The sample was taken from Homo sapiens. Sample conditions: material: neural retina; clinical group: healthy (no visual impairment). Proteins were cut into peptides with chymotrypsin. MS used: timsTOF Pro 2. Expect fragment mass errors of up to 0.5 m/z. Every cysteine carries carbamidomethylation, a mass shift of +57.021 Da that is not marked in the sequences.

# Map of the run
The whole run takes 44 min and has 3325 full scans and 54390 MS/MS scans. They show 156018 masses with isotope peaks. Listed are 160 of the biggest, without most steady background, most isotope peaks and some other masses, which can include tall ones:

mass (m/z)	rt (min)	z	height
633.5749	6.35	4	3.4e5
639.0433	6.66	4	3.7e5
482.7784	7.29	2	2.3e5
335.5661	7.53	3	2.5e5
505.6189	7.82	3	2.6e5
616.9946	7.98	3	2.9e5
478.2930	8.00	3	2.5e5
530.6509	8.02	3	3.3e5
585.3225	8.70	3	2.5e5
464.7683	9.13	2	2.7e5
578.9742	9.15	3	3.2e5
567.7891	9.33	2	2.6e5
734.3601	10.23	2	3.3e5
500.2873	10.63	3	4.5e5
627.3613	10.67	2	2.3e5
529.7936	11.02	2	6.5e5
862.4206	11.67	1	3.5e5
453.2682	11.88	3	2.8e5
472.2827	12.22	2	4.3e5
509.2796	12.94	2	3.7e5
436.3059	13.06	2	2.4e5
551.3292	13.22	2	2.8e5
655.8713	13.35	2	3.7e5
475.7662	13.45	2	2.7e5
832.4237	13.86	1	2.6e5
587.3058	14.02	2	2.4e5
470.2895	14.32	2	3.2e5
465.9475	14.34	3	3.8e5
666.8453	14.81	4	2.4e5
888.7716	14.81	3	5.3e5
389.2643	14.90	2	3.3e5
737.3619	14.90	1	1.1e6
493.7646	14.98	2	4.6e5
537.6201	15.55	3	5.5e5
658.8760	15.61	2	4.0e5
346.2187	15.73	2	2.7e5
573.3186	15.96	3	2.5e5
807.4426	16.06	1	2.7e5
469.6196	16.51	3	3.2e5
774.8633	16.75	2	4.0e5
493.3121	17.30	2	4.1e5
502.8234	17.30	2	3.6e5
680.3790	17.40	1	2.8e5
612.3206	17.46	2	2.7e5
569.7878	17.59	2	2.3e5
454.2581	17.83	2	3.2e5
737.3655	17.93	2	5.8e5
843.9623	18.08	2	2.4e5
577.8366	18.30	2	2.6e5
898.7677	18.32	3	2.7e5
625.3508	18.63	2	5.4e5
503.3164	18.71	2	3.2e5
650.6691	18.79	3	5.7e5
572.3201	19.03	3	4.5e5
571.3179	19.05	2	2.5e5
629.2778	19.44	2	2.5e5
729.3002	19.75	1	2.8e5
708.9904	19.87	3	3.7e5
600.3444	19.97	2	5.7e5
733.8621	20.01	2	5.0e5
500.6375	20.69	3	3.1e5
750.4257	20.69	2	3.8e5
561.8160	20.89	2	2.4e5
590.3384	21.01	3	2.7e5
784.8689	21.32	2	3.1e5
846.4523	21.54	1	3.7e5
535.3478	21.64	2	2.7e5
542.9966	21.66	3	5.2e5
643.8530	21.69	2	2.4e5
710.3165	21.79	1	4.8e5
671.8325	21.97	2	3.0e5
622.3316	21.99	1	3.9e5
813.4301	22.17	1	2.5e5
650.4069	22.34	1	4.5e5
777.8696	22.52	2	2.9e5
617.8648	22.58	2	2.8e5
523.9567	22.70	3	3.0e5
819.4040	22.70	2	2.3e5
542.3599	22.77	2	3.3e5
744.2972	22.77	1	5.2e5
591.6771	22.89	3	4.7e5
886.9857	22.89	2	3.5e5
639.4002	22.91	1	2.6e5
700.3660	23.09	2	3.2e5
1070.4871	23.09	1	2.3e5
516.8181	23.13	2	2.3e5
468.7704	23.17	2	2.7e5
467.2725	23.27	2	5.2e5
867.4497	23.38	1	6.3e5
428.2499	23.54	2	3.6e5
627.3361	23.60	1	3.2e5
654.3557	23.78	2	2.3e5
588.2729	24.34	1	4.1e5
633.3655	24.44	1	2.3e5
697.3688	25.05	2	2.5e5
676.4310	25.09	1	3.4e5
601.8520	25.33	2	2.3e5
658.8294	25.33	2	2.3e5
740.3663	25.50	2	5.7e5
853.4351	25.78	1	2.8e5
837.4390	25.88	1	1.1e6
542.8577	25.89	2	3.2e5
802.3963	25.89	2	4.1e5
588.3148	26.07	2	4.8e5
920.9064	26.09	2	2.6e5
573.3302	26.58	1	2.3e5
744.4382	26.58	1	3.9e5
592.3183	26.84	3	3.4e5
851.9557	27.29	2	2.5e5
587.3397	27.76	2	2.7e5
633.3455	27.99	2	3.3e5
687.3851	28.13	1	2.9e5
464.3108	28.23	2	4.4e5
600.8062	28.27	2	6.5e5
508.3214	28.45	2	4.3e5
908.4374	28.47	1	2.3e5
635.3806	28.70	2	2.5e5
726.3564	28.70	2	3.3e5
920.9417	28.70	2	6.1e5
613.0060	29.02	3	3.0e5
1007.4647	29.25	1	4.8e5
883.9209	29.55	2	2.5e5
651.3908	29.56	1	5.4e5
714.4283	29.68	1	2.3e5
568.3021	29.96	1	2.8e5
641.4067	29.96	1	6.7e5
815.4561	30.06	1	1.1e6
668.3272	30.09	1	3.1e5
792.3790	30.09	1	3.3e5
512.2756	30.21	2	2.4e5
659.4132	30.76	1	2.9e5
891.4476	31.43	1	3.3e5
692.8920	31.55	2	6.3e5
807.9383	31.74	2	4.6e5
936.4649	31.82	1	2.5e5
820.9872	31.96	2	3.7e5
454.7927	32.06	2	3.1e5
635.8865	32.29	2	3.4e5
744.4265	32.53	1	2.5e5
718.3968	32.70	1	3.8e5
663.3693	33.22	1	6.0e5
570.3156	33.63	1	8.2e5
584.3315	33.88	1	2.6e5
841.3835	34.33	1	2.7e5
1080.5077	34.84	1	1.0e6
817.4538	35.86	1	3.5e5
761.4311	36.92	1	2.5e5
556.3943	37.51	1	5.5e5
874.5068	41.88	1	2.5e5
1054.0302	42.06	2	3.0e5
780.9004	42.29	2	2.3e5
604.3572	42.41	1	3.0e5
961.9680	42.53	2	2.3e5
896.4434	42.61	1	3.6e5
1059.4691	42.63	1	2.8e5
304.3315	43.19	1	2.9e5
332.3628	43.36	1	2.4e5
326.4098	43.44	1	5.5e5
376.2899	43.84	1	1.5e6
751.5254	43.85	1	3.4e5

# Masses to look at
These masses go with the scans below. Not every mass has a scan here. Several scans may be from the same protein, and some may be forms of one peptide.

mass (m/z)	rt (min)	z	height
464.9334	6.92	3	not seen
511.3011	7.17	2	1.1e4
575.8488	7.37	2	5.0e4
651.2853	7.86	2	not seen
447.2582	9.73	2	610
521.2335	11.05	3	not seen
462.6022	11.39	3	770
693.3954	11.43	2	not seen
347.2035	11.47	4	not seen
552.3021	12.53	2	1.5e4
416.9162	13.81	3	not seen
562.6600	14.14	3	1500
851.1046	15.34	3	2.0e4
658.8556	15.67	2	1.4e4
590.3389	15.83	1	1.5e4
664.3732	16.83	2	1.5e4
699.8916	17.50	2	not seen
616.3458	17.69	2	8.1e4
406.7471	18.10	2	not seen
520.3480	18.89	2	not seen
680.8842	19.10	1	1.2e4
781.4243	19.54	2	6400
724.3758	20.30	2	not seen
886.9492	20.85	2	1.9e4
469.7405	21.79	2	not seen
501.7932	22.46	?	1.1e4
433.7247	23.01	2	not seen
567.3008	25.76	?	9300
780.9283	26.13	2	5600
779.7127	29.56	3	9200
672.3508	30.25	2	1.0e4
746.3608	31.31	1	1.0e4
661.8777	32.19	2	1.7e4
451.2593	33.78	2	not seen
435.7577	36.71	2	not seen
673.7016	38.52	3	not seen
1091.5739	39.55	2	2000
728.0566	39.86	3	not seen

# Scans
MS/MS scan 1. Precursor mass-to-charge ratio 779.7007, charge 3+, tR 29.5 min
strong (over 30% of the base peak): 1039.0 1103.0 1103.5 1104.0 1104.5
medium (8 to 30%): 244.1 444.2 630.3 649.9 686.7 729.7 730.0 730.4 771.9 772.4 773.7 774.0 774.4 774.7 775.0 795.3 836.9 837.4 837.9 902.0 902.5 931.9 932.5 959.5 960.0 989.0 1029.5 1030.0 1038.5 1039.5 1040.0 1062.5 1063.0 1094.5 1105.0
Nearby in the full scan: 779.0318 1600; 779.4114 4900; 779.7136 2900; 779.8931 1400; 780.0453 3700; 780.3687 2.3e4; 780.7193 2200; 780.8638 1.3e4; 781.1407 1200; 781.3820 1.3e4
Annotation: y7 = 795.3; y18(2+) = 1062.5; b4 = 444.2; b11(2+) = 649.9; b13(2+) +MI = 771.9; b15(2+) +EM = 902.0; b16(2+) +D = 959.5; b18(2+) +GT = 1039.0; b19(2+) +E = 1103.5; y2-H2O = 244.1; b18-H2O(2+) or a9 = 1029.5; precursor-H2O(3+) = 774.0
ID: NVTEQEKIDKLMIEMDGTEN
Confidence: high
Protein: Alpha-enolase (ENO1, P06733)

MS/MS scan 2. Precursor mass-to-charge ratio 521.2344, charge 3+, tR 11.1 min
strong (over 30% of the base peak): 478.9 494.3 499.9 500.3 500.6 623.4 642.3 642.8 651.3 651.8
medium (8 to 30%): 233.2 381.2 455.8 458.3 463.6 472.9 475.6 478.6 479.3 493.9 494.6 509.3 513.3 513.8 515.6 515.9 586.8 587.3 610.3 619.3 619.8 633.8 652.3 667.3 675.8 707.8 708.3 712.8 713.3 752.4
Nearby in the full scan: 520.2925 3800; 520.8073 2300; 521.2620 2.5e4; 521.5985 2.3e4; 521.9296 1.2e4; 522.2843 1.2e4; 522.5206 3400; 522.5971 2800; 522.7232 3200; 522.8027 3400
Annotation: y3 +SKF = 381.2; y4 +K = 509.3; y5 +N = 623.4; y6 +E = 752.4; y8(2+) +GT = 455.8; y9(2+) +D = 513.3; y10(2+) +M[Oxidation] = 586.8; y11(2+) +E = 651.3; y12(2+) +I = 707.8; a2 = 233.2; precursor-H2O(3+) = 515.6
ID: M[Oxidation]IEM[Oxidation]DGTENKSKF
Confidence: very high
Protein: Alpha-enolase (ENO1, P06733)

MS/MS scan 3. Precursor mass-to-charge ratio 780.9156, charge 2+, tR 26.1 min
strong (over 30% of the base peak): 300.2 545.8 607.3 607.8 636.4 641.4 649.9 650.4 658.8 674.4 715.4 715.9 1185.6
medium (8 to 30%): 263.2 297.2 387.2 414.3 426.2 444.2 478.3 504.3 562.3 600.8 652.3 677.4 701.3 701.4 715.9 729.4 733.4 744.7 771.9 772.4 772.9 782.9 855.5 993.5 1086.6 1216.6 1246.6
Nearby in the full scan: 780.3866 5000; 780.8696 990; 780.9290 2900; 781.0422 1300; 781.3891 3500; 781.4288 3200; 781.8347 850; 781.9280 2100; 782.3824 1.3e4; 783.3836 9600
Against scan 1, this peptide measures about 776.26 Da lighter. The peaks in common include that scan's b4 and b11(2+). Shifted by that mass, divided by the ion's charge: scan 1's y18(2+) to 674.4 (y11(2+) here).
Annotation: y2 +MI = 263.2; y4 +KL = 504.3; y10 = 1246.6; y11(2+) +T = 674.4; b4 = 444.2; b6 +QE = 701.4; b10 = 1185.6; b11(2+) +L = 649.9; b3-H2O = 297.2; b4-H2O = 426.2; b12(2+) or y6-NH3 = 715.4; precursor-H2O(2+) = 771.9
ID: NVTEQEKIDKLMI
Confidence: very high
Protein: Alpha-enolase (ENO1, P06733)

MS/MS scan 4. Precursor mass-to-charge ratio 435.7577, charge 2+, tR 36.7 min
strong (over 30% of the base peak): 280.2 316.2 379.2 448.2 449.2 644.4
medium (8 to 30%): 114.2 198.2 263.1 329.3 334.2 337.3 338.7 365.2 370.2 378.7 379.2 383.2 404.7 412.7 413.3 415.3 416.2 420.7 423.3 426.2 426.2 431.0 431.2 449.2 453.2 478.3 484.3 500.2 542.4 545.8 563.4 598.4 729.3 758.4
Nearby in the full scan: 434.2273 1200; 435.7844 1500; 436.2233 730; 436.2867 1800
Annotation: y2 +FN = 280.2; y4 +PA = 448.2; y6 +PV = 644.4; b4 = 423.3; y2-NH3 = 263.1; y3-NH3 = 334.2; y4-NH3 = 431.2; y4+i = 449.2
ID: ILPVPAFN
Confidence: moderate
Protein: Alpha-enolase (ENO1, P06733) (or a close relative), if the peptide is right

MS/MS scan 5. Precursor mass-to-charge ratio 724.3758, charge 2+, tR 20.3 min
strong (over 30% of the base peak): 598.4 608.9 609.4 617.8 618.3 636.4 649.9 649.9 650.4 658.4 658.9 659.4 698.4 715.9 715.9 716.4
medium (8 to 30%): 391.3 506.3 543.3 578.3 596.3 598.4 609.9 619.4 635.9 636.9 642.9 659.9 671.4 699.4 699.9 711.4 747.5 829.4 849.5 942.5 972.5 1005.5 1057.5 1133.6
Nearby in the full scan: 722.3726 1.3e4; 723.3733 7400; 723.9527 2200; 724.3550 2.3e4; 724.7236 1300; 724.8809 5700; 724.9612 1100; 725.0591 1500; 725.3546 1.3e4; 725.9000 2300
Relative to scan 3, this peptide measures about 113.08 Da lighter. Shared peaks include that scan's b11(2+). Shifted by that mass, divided by the ion's charge: that scan's y4 to 391.3 (y3 here), y10 to 1133.6 (y9 here), y11(2+) to 617.8 (y10(2+) here).
Annotation: y3 +KLM = 391.3; y4 +D = 506.3; y6 +KI = 747.5; y9 +EQE = 1133.6; y10(2+) +T = 617.8; b7 = 829.4; b8 +I = 942.5; b9 +D = 1057.5; b11(2+) +KL = 649.9
ID: NVTEQEKIDKLM
Confidence: very high
Protein: Alpha-enolase (ENO1, P06733)

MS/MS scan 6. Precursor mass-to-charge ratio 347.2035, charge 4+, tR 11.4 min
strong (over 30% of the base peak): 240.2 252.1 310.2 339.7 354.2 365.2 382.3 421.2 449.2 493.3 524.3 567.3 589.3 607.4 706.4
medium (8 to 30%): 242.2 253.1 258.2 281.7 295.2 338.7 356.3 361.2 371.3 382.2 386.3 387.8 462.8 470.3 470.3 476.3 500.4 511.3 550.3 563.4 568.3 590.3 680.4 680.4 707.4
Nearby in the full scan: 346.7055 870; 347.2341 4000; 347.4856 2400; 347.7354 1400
Annotation: y2 +KY = 310.2; y4 +KE = 567.3; y5 +I = 680.4; y8(2+) +KNV = 511.3; b2 +HN = 252.1; b3 +L = 365.2; b4 +K = 493.3; b5 +N = 607.4; b6 +V = 706.4; y4-NH3 = 550.3; b4-NH3 = 476.3; b5-H2O(2+) = 295.2; y4+i = 568.3
ID: HNLKNVIKEKY
Confidence: very high
Protein: Alpha-enolase (ENO1, P06733)

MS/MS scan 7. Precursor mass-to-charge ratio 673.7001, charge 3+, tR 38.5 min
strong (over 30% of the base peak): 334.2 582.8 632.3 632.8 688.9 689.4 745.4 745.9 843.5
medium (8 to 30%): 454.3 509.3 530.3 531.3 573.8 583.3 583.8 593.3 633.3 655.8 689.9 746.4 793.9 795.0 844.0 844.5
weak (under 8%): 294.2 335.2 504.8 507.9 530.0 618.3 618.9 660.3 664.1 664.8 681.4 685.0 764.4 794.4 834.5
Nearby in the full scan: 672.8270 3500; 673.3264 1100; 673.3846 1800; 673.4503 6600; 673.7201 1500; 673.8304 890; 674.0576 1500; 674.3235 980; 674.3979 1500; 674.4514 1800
Annotation: y3 +PAF = 334.2; y5 +PV = 530.3; b2 +RH = 294.2; b5 +IAD = 593.3; b8 +LAG = 834.5; b11(2+) +NSE = 582.8; b12(2+) +V = 632.3; b13(2+) +I = 688.9; b14(2+) +L = 745.4; b15(2+) +P = 793.9; b16(2+) +V = 843.5; b10-H2O(2+) = 509.3; b11-H2O(2+) = 573.8
ID: RHIADLAGNSEVILPVPAF
Confidence: high
Protein: Alpha-enolase (ENO1, P06733)

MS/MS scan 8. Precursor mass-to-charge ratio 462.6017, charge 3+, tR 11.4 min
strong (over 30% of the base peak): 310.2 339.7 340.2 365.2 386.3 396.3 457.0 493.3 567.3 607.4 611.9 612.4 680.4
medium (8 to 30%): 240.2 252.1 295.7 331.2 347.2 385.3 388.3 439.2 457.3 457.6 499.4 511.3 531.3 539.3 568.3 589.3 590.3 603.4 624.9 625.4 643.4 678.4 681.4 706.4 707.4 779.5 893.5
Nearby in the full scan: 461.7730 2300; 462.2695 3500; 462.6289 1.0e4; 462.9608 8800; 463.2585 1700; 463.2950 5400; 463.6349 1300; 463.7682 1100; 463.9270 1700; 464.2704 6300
Same neutral mass as scan 6, in a different charge state and at about the same time. The peaks in common include that scan's b3, b4, b5, b6, y2, y4, y5 and y8(2+).
Annotation: y2 +KY = 310.2; y3 +E = 439.2; y4 +K = 567.3; y5 +I = 680.4; y6 +V = 779.5; y7 +N = 893.5; y8(2+) +K = 511.3; y10(2+) +NL = 624.9; b2 +HN = 252.1; b3 +L = 365.2; b4 +K = 493.3; b5 +N = 607.4; b6 +V = 706.4; b3-H2O = 347.2; b5-H2O = 589.3; b5-NH3 = 590.3; precursor-H2O(3+) = 457.0; y4+i = 568.3; y5+i = 681.4
ID: HNLKNVIKEKY
Confidence: very high
Protein: Alpha-enolase (ENO1, P06733)

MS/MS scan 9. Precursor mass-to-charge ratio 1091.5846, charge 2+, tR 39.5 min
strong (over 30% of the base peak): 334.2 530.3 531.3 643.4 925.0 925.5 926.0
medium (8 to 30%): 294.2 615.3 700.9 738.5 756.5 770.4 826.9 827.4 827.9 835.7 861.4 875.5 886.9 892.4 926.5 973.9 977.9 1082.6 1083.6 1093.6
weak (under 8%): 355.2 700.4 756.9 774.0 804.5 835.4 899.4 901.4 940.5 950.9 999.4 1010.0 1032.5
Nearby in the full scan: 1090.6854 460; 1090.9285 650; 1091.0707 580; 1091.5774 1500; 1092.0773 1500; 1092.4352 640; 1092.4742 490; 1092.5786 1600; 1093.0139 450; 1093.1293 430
Compared with scan 7, the neutral mass is about 163.08 Da heavier. Shared peaks include scan 7's y3 and y5. Moved by the same mass, divided by the ion's charge: scan 7's b13(2+) to 770.4 (b14(2+) here), b14(2+) to 826.9 (b15(2+) here), b15(2+) to 875.5 (b16(2+) here), b16(2+) to 925.0 (b17(2+) here).
Annotation: y3 +PAF = 334.2; y5 +PV = 530.3; y6 +L = 643.4; y19(2+) = 1010.0; b8 = 940.5; b14(2+) = 770.4; b15(2+) +L = 826.9; b16(2+) +P = 875.5; b17(2+) +V = 925.0; b10-H2O = 1093.6; y7-H2O or b6-H2O = 738.5; y7 or b6 = 756.5; precursor-H2O(2+) = 1082.6; y5+i = 531.3
ID: YRHIADLAGNSEVILPVPAF
Confidence: high
Protein: Alpha-enolase (ENO1, P06733)

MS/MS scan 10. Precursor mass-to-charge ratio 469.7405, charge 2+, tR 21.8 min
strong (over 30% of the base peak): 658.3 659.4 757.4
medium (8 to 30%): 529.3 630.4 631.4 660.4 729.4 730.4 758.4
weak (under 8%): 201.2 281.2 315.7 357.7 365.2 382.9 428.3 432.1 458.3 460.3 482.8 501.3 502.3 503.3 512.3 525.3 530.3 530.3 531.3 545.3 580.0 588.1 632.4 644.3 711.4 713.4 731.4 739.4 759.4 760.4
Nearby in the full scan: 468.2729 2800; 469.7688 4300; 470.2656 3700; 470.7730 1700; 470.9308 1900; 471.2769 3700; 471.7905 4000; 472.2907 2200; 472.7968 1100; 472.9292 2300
Annotation: y2 +VY = 281.2; b4 = 458.3; b5 +A = 529.3; b6 +E = 658.3; b7 +V = 757.4; a5 = 501.3; a6 = 630.4; a7 = 729.4; b5+i = 530.3; b6+i = 659.4; b7+i = 758.4
ID: MRIGAEVY
Confidence: low
Other candidates: MRLGAEVY, low
These differ only by I and L, which have the same mass.
Protein: Alpha-enolase (ENO1, P06733) (or a close relative)

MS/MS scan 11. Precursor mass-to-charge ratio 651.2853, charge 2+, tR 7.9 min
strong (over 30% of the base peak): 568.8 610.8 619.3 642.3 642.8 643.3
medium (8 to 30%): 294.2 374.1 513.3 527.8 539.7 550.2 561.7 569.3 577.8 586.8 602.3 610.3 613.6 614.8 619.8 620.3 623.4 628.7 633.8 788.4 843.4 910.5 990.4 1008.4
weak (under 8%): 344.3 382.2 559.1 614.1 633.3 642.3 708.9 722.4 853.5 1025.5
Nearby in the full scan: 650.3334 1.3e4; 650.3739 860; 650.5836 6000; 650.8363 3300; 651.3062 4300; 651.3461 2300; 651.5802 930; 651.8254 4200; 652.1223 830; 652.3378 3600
Relative to scan 2, this peptide measures about 260.13 Da lighter. Shared peaks include that scan's y5, y9(2+) and y10(2+).
Annotation: y2 +KF = 294.2; y5 +NKS = 623.4; y7 +TE = 853.5; y8 +G = 910.5; y9 +D = 1025.5; y9(2+) = 513.3; y10(2+) +M[Oxidation] = 586.8; b5 = 550.2; b9 = 1008.4; b10(2+) +K = 568.8; y10-H2O(2+) = 577.8; b3-H2O = 374.1; b9-H2O = 990.4; precursor-H2O(2+) = 642.3
ID: EM[Oxidation]DGTENKSKF
Confidence: very high
Protein: Alpha-enolase (ENO1, P06733)

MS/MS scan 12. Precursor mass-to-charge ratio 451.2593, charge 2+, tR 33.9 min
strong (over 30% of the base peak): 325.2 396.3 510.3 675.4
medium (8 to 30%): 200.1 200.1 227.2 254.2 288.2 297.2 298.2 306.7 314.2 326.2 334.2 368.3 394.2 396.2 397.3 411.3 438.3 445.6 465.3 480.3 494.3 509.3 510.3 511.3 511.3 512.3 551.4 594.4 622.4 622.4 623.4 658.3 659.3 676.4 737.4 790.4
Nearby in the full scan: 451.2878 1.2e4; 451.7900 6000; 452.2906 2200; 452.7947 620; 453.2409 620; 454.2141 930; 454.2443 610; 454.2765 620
Annotation: y7 = 675.4; b2 +IL = 227.2; b5 +PVG = 480.3; b6 +A = 551.4; b7 +A = 622.4; y3-NH3 = 334.2; y7-NH3 = 658.3; y7+i = 676.4
ID: ILPVGAANF
Confidence: very high
Protein: Alpha-enolase (ENO1, P06733)

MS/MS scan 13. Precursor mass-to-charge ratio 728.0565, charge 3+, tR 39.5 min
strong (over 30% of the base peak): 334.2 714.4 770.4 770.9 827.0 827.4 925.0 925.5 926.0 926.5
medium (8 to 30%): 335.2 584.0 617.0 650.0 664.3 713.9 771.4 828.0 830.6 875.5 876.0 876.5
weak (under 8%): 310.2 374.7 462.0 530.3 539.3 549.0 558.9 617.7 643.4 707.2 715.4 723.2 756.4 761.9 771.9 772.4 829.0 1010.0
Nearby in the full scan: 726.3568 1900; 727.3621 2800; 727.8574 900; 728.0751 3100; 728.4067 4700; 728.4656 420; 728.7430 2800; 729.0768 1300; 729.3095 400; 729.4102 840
Same neutral mass as scan 9, at another charge and at about the same time. Shared peaks include scan 9's b14(2+), b15(2+), b16(2+), b17(2+), y3, y5, y6 and y19(2+).
Annotation: y3 +PAF = 334.2; y5 +PV = 530.3; y6 +L = 643.4; y19(2+) = 1010.0; b12(2+) = 664.3; b13(2+) +V = 713.9; b14(2+) +I = 770.4; b15(2+) +L = 827.0; b16(2+) +P = 875.5; b17(2+) +V = 925.5; b17(3+) = 617.0
ID: YRHIADLAGNSEVILPVPAF
Confidence: high
Protein: Alpha-enolase (ENO1, P06733)

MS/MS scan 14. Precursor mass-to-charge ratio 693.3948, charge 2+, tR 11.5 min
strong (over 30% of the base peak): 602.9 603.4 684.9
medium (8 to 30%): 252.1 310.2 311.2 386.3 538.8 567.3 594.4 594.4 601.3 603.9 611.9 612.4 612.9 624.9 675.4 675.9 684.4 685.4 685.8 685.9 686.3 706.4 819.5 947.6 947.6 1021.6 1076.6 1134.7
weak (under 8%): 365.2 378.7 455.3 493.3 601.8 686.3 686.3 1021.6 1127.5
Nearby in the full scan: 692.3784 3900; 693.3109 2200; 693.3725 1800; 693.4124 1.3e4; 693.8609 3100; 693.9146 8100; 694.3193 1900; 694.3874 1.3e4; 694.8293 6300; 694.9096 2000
The same neutral mass as scan 8, at another charge and at about the same time. Recurring here: scan 8's b2, b3, b4, b6, y2, y4 and y10(2+).
Annotation: y2 +KY = 310.2; y4 +KE = 567.3; y8 = 1021.6; y9 +L = 1134.7; y10(2+) +N = 624.9; b2 +HN = 252.1; b3 +L = 365.2; b4 +K = 493.3; b6 +NV = 706.4; b7 +I = 819.5; b8 +K = 947.6; b9 +E = 1076.6; b9(2+) = 538.8; b10(2+) +K = 602.9; precursor-H2O(2+) = 684.4
ID: HNLKNVIKEKY
Confidence: very high
Protein: Alpha-enolase (ENO1, P06733)

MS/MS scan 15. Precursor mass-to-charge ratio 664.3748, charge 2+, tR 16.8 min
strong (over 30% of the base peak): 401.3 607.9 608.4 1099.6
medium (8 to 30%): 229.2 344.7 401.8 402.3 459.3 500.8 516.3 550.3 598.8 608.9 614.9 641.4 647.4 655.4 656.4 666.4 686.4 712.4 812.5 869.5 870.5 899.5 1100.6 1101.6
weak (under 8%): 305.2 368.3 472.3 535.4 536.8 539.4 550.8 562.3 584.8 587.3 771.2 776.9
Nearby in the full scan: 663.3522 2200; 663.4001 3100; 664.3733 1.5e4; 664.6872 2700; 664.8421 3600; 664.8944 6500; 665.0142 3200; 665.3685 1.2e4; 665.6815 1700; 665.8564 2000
Annotation: y2 +PL = 229.2; y8 = 812.5; y9 +G = 869.5; y12(2+) +CKA = 614.9; b4 = 459.3; b5 +G = 516.3; b6 +A = 587.3; b7 +V = 686.4; b9(2+) +EK = 472.3; b10(2+) +G = 500.8; b11 +V = 1099.6; b11(2+) = 550.3; b12(2+) +P = 598.8; y4-NH3 = 368.3; precursor-H2O(2+) = 655.4; b11+i = 1100.6
ID: VCKAGAVEKGVPL
Confidence: high
Protein: Alpha-enolase (ENO1, P06733)

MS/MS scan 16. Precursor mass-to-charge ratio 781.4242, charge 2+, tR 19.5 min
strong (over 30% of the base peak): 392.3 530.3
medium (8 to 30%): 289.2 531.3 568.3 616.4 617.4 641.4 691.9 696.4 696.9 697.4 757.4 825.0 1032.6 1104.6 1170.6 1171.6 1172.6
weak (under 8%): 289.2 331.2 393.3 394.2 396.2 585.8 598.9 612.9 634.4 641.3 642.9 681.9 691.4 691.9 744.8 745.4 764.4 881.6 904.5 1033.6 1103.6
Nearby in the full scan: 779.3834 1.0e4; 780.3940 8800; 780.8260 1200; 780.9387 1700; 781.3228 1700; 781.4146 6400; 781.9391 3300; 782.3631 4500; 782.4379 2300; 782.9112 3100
Annotation: y3 +PLY = 392.3; y8 = 904.5; y10 +GA = 1032.6; y11 +A = 1103.6; y12(2+) +K = 616.4; y13(2+) +C = 696.4; b3 +AVC = 331.2; b5 +KA = 530.3; b8 +GAV = 757.4; b12 = 1170.6; b12(2+) = 585.8; b13(2+) +P = 634.4; b7-NH3 = 641.4; y3+i = 393.3; b5+i = 531.3; y10+i = 1033.6
ID: AVCKAGAVEKGVPLY
Confidence: very high
Protein: Alpha-enolase (ENO1, P06733)

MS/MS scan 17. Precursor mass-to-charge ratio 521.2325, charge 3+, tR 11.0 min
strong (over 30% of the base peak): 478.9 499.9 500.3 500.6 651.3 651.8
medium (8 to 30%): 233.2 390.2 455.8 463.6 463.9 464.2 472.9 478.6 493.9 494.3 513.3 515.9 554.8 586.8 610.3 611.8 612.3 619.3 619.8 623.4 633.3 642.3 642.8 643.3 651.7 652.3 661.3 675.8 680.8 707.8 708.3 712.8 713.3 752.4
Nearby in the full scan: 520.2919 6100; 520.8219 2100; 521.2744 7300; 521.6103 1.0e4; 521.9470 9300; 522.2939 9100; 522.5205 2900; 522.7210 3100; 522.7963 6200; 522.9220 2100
Same precursor as scan 2 and at about the same time. The peaks in common include scan 2's y5, y6, y8(2+), y9(2+), y10(2+), y11(2+) and y12(2+).
Annotation: y5 = 623.4; y6 +E = 752.4; y8(2+) +GT = 455.8; y9(2+) +D = 513.3; y10(2+) +M[Oxidation] = 586.8; y11(2+) +E = 651.3; y12(2+) +I = 707.8; b3 +M[Oxidation]IE = 390.2; a2 = 233.2
ID: M[Oxidation]IEM[Oxidation]DGTENKSKF
Confidence: very high
Protein: Alpha-enolase (ENO1, P06733)

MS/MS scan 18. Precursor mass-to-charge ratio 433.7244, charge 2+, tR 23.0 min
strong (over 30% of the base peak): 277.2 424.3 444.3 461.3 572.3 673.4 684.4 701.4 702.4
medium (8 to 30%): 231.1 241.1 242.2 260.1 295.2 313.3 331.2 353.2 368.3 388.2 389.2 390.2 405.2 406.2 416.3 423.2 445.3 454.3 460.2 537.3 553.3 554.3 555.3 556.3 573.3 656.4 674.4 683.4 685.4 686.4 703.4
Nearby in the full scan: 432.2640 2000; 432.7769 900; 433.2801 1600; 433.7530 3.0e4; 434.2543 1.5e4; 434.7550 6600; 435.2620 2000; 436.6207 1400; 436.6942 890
Annotation: y3 +QEF = 423.2; b2 +KL = 242.2; b3 +A = 313.3; b4 +M = 444.3; b5 +Q = 572.3; b6 +E = 701.4; y2-H2O = 277.2; y3-H2O = 405.2; b5-NH3 = 555.3; b6-H2O = 683.4; b6-NH3 = 684.4; a4 = 416.3; b3-H2O or y2 = 295.2; y4 or b5-H2O = 554.3; precursor-H2O(2+) = 424.3; b4+i = 445.3; b5+i = 573.3; b6-NH3+i = 685.4; b6+i = 702.4
ID: KLAMQEF
Confidence: very high
Protein: Alpha-enolase (ENO1, P06733) (or a close relative)

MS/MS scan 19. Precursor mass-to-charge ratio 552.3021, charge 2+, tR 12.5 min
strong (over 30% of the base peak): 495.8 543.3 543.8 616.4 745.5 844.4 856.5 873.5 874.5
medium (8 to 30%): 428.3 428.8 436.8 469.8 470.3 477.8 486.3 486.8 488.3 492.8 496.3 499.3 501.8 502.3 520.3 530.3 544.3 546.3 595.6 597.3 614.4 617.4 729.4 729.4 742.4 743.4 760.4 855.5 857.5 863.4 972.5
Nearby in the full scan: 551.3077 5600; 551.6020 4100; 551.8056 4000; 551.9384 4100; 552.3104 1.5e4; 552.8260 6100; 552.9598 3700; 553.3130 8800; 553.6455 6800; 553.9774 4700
Annotation: y4 = 488.3; y5 +K = 616.4; y6 +E = 745.5; y7 +Q = 873.5; y8(2+) +E = 501.8; b6 = 729.4; b7 +D = 844.4; b8 +K = 972.5; y7-H2O = 855.5; y7-NH3 = 856.5; precursor-H2O(2+) = 543.3; y5+i = 617.4; y7-NH3+i = 857.5; y7+i = 874.5
ID: TEQEKIDKL
Confidence: very high
Protein: Alpha-enolase (ENO1, P06733)

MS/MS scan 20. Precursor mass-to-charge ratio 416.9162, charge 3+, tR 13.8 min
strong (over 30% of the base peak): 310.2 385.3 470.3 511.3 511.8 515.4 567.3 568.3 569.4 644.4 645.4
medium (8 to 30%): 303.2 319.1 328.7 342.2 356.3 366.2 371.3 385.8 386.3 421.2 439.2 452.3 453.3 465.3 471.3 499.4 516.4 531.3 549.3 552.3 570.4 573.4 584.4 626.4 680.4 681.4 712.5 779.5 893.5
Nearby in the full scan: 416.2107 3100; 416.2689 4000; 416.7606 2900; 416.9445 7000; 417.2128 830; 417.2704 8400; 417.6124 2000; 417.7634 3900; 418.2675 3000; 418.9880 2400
Relative to scan 14, this peptide measures about 137.05 Da lighter. Recurring here: scan 14's y2 and y4. Shifted by that mass: scan 14's b4 to 356.3 (b3 here), b6 to 569.4 (b5 here).
Annotation: y2 +KY = 310.2; y3 +E = 439.2; y4 +K = 567.3; y5 +I = 680.4; y6 +V = 779.5; y7 +N = 893.5; y8(2+) +K = 511.3; b3 +NLK = 356.3; b5 +NV = 569.4; y3-H2O = 421.2; y4-H2O = 549.3; b4-H2O = 452.3; b4-NH3 = 453.3; b4 or b8(2+) = 470.3; y4+i = 568.3; y5+i = 681.4
ID: NLKNVIKEKY
Confidence: very high
Protein: Alpha-enolase (ENO1, P06733)

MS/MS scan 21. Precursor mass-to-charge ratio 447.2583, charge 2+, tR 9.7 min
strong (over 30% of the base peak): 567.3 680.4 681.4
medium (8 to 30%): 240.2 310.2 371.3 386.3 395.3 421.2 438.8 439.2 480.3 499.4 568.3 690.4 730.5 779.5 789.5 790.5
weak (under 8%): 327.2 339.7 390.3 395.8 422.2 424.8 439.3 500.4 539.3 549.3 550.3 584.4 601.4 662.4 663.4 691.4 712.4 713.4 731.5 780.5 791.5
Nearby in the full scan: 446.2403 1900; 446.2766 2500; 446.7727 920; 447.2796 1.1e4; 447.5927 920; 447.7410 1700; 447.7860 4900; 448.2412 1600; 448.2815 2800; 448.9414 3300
Compared with scan 20, this peptide measures about 355.22 Da lighter. Recurring here: that scan's y3, y4, y5 and y6.
Annotation: y3 +EKY = 439.2; y4 +K = 567.3; y5 +I = 680.4; y6 +V = 779.5; y6(2+) = 390.3; b3 +NVI = 327.2; b5 +KE = 584.4; b6 +K = 712.4; y3-H2O = 421.2; y4-H2O = 549.3; y4-NH3 = 550.3; y5-H2O = 662.4; y2 or b3-NH3 = 310.2; y4+i = 568.3; y5+i = 681.4; y6+i = 780.5
ID: NVIKEKY
Confidence: very high
Protein: Alpha-enolase (ENO1, P06733)

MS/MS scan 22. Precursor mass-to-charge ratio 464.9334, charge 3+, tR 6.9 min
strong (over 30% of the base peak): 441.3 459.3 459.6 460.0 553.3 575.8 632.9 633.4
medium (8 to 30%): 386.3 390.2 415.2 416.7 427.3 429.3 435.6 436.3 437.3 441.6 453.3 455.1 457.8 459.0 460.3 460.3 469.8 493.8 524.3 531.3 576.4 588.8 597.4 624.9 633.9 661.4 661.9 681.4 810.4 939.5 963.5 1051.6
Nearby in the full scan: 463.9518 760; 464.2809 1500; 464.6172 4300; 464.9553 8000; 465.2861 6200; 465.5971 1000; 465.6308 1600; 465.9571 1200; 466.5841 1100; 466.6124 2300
Annotation: y4 = 390.2; y5 +Y = 553.3; y6 +K = 681.4; y7 +E = 810.4; y8(2+) +K = 469.8; y9 +I = 1051.6; y10(2+) +V = 575.8; y11(2+) +N = 632.9; b11(3+) = 435.6; b4-H2O = 437.3; a4 = 427.3; precursor-H2O(3+) = 459.3
ID: KNVIKEKYGKDA
Confidence: very high
Protein: Alpha-enolase (ENO1, P06733)

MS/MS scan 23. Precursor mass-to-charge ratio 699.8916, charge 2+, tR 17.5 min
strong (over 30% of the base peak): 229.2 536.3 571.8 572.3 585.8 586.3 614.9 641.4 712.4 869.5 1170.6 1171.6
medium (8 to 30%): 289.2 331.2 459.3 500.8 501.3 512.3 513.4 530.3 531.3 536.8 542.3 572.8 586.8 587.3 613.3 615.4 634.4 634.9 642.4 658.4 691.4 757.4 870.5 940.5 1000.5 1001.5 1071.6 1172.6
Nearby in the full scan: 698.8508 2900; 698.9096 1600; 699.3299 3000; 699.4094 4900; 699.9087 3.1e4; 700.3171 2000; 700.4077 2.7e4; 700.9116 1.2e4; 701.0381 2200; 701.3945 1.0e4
Against scan 15, the neutral mass is about 71.03 Da heavier. Shared peaks include scan 15's y2, y9 and y12(2+). Moved by the same mass, divided by the ion's charge: that scan's b4 to 530.3 (b5 here), b5 to 587.3 (b6 here), b6 to 658.4 (b7 here), b7 to 757.4 (b8 here), b10(2+) to 536.3 (b11(2+) here).
Annotation: y2 +PL = 229.2; y5 +KGV = 513.4; y6 +E = 642.4; y9 +GAV = 869.5; y10 +A = 940.5; y12(2+) +CK = 614.9; b3 +AVC = 331.2; b4 +K = 459.3; b5 +A = 530.3; b6 +G = 587.3; b7 +A = 658.4; b8 +V = 757.4; b11 +EKG = 1071.6; b11(2+) = 536.3; b12 +V = 1170.6; b12(2+) = 585.8; b13(2+) +P = 634.4; b5-H2O = 512.3; y9+i = 870.5; b12+i = 1171.6
ID: AVCKAGAVEKGVPL
Confidence: very high
Protein: Alpha-enolase (ENO1, P06733)

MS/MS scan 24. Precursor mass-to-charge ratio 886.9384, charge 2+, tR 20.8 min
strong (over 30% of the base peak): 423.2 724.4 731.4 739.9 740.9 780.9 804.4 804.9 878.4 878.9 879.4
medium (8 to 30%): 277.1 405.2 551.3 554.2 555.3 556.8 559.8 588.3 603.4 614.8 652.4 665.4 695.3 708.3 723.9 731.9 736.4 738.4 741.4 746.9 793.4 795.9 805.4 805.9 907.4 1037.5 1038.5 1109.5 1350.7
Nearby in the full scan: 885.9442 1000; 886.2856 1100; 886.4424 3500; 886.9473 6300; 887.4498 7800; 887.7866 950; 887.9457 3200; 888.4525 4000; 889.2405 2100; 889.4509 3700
Annotation: y3 +QEF = 423.2; y4 +M = 554.2; y6 +LA = 738.4; y9 +GNK = 1037.5; y10(2+) +A = 555.3; y13(2+) +GSH = 695.3; y14(2+) +G = 723.9; y15(2+) +N = 780.9; b7 = 665.4; b8 +A = 736.4; b9 +G = 793.4; b10 +N = 907.4; b14 = 1350.7; b15(2+) +Q = 739.9; b16(2+) +E = 804.4; y2-H2O = 277.1; y3-H2O = 405.2; precursor-H2O(2+) = 878.4
ID: VINGGSHAGNKLAMQEF
Confidence: very high
Protein: Alpha-enolase (ENO1, P06733) (or a close relative)

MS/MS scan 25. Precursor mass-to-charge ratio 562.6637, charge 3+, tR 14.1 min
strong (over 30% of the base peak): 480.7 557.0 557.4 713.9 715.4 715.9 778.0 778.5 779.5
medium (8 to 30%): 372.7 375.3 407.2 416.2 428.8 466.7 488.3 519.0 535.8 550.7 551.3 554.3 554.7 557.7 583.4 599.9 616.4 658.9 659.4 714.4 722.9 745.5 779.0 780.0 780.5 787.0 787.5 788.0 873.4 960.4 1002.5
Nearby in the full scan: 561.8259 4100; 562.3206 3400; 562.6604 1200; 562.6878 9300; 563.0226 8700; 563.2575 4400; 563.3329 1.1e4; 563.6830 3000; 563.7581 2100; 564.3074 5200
Relative to scan 19, this peptide measures about 582.38 Da heavier. Recurring here: scan 19's y4, y5, y6 and y7.
Annotation: y3 +DKL = 375.3; y4 +I = 488.3; y5 +K = 616.4; y6 +E = 745.5; y7 +Q = 873.4; y8 +E = 1002.5; y11(2+) +NVT = 658.9; y12(2+) +L = 715.4; y13(2+) +K = 779.5; b5 = 583.4; b7(2+) +TE = 407.2; b9(2+) +QE = 535.8; b10(2+) +K = 599.9; b12(2+) +ID = 713.9; b13(2+) +K = 778.0; precursor-H2O(3+) = 557.0
ID: KKLNVTEQEKIDKL
Confidence: very high
Protein: Alpha-enolase (ENO1, P06733)

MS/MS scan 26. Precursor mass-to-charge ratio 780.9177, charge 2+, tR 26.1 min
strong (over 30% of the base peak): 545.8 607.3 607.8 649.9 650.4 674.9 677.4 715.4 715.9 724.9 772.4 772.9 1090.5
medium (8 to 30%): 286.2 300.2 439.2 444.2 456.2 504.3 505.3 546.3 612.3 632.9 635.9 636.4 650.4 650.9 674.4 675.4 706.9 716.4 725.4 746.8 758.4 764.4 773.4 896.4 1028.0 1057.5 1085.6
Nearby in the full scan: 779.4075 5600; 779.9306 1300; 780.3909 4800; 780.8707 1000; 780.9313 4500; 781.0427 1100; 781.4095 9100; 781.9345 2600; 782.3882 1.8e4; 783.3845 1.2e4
The same precursor as scan 3 and at about the same time. Shared peaks include that scan's b4, b11(2+), y4 and y11(2+).
Annotation: y4 = 504.3; y11(2+) = 674.4; b4 = 444.2; b9 = 1057.5; b11(2+) +KL = 649.9
ID: NVTEQEKIDKLMI
Confidence: moderate
Protein: Alpha-enolase (ENO1, P06733), if the peptide is right

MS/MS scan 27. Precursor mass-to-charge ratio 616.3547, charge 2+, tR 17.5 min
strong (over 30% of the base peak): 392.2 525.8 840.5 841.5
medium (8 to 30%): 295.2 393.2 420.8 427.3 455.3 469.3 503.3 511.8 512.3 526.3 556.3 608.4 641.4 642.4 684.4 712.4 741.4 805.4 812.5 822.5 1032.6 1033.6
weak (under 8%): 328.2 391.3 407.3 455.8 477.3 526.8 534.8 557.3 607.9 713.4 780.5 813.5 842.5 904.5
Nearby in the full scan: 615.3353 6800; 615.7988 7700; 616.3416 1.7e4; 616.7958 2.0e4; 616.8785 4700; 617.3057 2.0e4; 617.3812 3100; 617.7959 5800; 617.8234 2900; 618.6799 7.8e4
Relative to scan 16, this peptide measures about 330.14 Da lighter. Recurring here: scan 16's y3, y8 and y10. Moved by the same mass, divided by the ion's charge: scan 16's b8 to 427.3 (b5 here), b12 to 840.5 (b9 here), b12(2+) to 420.8 (b9(2+) here), b13(2+) to 469.3 (b10(2+) here).
Annotation: y2 +LY = 295.2; y3 +P = 392.2; y7 = 805.4; y8 +V = 904.5; y10 +GA = 1032.6; b4 = 328.2; b5 +V = 427.3; b6 +E = 556.3; b7 +K = 684.4; b8 +G = 741.4; b9 +V = 840.5; b9(2+) = 420.8; b10(2+) +P = 469.3; b11(2+) +L = 525.8; b9-H2O = 822.5; a9 = 812.5; y3+i = 393.2; b9+i = 841.5; y10+i = 1033.6
ID: KAGAVEKGVPLY
Confidence: very high
Protein: Alpha-enolase (ENO1, P06733)

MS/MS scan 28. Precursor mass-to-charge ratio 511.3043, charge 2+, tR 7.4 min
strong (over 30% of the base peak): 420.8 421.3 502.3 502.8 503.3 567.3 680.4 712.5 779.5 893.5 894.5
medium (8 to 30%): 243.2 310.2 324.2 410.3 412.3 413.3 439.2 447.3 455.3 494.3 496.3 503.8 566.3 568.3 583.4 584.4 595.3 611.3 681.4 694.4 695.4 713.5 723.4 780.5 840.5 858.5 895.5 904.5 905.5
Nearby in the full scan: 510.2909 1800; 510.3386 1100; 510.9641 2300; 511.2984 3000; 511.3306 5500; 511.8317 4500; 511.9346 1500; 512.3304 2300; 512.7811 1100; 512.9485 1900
Compared with scan 21, the neutral mass is about 128.09 Da heavier. The peaks in common include scan 21's y3, y4, y5 and y6. Moved by the same mass: that scan's b3 to 455.3 (b4 here), b5 to 712.5 (b6 here), b6 to 840.5 (b7 here).
Annotation: y2 +KY = 310.2; y3 +E = 439.2; y4 +K = 567.3; y5 +I = 680.4; y6 +V = 779.5; y7 +N = 893.5; y7(2+) = 447.3; b2 +KN = 243.2; b4 +VI = 455.3; b5 +K = 583.4; b6 +E = 712.5; b7 +K = 840.5; b7(2+) = 420.8; b3-H2O = 324.2; b5-NH3 = 566.3; b6-H2O = 694.4; precursor-H2O(2+) = 502.3; y4+i = 568.3; y5+i = 681.4; b6+i = 713.5; y6+i = 780.5; y7+i = 894.5
ID: KNVIKEKY
Confidence: very high
Protein: Alpha-enolase (ENO1, P06733)

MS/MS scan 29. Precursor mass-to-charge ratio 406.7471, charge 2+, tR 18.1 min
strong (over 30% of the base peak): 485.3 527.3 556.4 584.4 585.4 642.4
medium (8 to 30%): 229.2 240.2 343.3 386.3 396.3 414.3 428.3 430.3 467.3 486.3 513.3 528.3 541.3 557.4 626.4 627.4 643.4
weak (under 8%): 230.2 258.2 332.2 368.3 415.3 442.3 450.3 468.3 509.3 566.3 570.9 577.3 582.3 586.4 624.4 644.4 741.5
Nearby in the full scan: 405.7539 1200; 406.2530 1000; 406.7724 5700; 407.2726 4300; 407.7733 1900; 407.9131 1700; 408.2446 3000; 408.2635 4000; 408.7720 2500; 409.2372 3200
Against scan 23, the neutral mass is about 586.29 Da lighter. The peaks in common include scan 23's y2, y5 and y6. Shifted by that mass: that scan's b11 to 485.3 (b5 here), b12 to 584.4 (b6 here).
Annotation: y2 +PL = 229.2; y5 +KGV = 513.3; y6 +E = 642.4; y7 +V = 741.5; b4 = 428.3; b5 +G = 485.3; b6 +V = 584.4; y6-H2O = 624.4; b5-H2O = 467.3; b6-H2O = 566.3; b5+i = 486.3; b6+i = 585.4
ID: AVEKGVPL
Confidence: very high
Protein: Alpha-enolase (ENO1, P06733)

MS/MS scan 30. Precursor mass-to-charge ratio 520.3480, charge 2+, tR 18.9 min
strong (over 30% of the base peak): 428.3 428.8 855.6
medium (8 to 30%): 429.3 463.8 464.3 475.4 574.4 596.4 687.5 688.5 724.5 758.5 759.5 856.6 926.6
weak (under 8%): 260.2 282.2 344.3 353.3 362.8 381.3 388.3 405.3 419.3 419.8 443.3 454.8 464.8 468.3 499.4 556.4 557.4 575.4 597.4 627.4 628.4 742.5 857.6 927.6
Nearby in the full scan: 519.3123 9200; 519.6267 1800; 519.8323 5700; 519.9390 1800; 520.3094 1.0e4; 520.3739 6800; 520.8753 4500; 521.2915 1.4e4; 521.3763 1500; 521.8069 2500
Annotation: y2 +KL = 260.2; y3 +K = 388.3; y4 +S = 475.4; y5 +V = 574.4; y6 +L = 687.5; y6(2+) = 344.3; y7 +A = 758.5; y8 +P = 855.6; y8(2+) = 428.3; y9 +A = 926.6; y9(2+) = 463.8; b3 +IAP = 282.2; b4 +A = 353.3; y5-H2O = 556.4; y5+i = 575.4; y6+i = 688.5; y7+i = 759.5; y8+i = 856.6; y9+i = 927.6
ID: IAPALVSKKL
Confidence: very high
Protein: Alpha-enolase (ENO1, P06733)

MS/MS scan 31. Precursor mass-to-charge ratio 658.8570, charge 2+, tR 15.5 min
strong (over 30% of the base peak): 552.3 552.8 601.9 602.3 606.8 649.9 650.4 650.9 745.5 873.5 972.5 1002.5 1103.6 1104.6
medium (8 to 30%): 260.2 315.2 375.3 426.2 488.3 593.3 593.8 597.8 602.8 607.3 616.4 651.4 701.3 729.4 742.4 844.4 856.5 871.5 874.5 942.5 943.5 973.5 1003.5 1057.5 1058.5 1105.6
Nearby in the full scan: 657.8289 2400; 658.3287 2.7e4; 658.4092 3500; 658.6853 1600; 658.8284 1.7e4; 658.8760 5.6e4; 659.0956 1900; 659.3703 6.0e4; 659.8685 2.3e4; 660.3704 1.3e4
Against scan 5, this peptide measures about 131.04 Da lighter. The peaks in common include scan 5's b8 and b9. Moved by the same mass, divided by the ion's charge: that scan's y3 to 260.2 (y2 here), y4 to 375.3 (y3 here), y6 to 616.4 (y5 here), y9 to 1002.5 (y8 here), y10(2+) to 552.3 (y9(2+) here).
Annotation: y2 +KL = 260.2; y3 +D = 375.3; y4 +I = 488.3; y5 +K = 616.4; y6 +E = 745.5; y7 +Q = 873.5; y8 +E = 1002.5; y9 +T = 1103.6; y9(2+) = 552.3; y10(2+) +V = 601.9; b3 +NVT = 315.2; b6 +EQE = 701.3; b8 +KI = 942.5; b9 +D = 1057.5; y7-NH3 = 856.5; b4-H2O = 426.2; precursor-H2O(2+) = 649.9; y7+i = 874.5; b8+i = 943.5; y8+i = 1003.5; b9+i = 1058.5; y9+i = 1104.6
ID: NVTEQEKIDKL
Confidence: very high
Protein: Alpha-enolase (ENO1, P06733)

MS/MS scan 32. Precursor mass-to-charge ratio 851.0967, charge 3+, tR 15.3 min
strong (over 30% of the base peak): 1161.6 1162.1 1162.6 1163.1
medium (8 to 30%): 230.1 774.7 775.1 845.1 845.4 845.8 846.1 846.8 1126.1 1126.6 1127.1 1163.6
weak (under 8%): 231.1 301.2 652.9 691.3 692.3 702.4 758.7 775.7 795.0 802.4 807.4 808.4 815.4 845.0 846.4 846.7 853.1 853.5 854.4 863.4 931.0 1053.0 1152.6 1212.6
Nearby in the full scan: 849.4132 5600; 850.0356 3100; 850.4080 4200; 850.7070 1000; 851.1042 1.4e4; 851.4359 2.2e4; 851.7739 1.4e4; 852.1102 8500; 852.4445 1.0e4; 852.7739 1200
Annotation: y2 +PN = 230.1; y3 +A = 301.2; y7 = 691.3; y9 +GD = 863.4; b15(2+) = 845.0; b17(2+) +GD = 931.0; b21(2+) = 1126.6; b22(2+) +A = 1161.6; b22-H2O(2+) = 1152.6; y16(2+) or b22(3+) = 774.7
ID: KNVIKEKYGKDATNVGDEGGFAPN
Confidence: high
Protein: Alpha-enolase (ENO1, P06733)

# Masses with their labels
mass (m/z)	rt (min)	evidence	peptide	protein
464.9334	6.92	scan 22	KNVIKEKYGKDA	ENO1
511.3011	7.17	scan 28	KNVIKEKY	ENO1
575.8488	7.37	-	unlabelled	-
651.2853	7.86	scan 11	EM[Oxidation]DGTENKSKF	ENO1
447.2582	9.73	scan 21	NVIKEKY	ENO1
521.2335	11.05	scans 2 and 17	M[Oxidation]IEM[Oxidation]DGTENKSKF	ENO1
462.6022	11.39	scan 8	HNLKNVIKEKY	ENO1
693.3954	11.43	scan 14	HNLKNVIKEKY	ENO1
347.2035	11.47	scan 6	HNLKNVIKEKY	ENO1
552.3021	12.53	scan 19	TEQEKIDKL	ENO1
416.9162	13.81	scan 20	NLKNVIKEKY	ENO1
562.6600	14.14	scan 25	KKLNVTEQEKIDKL	ENO1
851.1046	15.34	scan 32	KNVIKEKYGKDATNVGDEGGFAPN	ENO1
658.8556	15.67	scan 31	NVTEQEKIDKL	ENO1
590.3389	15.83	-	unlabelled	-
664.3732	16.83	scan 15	VCKAGAVEKGVPL	ENO1
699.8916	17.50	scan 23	AVCKAGAVEKGVPL	ENO1
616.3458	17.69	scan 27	KAGAVEKGVPLY	ENO1
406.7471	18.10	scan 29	AVEKGVPL	ENO1
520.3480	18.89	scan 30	IAPALVSKKL	ENO1
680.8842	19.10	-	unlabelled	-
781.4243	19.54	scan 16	AVCKAGAVEKGVPLY	ENO1
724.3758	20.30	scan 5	NVTEQEKIDKLM	ENO1
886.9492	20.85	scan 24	VINGGSHAGNKLAMQEF	ENO1 (or a close relative)
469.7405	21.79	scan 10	MRIGAEVY (I or L uncertain)	ENO1 (or a close relative)
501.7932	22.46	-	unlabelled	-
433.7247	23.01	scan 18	KLAMQEF	ENO1 (or a close relative)
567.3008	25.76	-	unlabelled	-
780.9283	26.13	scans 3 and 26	NVTEQEKIDKLMI	ENO1
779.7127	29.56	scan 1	NVTEQEKIDKLMIEMDGTEN	ENO1
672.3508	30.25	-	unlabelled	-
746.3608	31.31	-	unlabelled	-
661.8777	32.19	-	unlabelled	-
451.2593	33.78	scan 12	ILPVGAANF	ENO1
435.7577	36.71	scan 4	ILPVPAFN (uncertain)	ENO1 (or a close relative), if the peptide is right
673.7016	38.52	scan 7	RHIADLAGNSEVILPVPAF	ENO1
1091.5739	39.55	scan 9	YRHIADLAGNSEVILPVPAF	ENO1
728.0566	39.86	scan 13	YRHIADLAGNSEVILPVPAF	ENO1

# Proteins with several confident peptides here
- Scans 1, 2, 3, 5, 6, 7, 8, 9, 10, 11, 12, 13, 14, 15, 16, 17, 18, 19, 20, 21, 22, 23, 24, 25, 27, 28, 29, 30, 31 and 32: 26 peptides of Alpha-enolase (ENO1, P06733). These scans cover residues 73-106, 117-150, 152-168, 170-178 and 182-216 of its 434 residues. 3 of the peptides could also come from a close relative. Scans 4 and 26 may belong here too.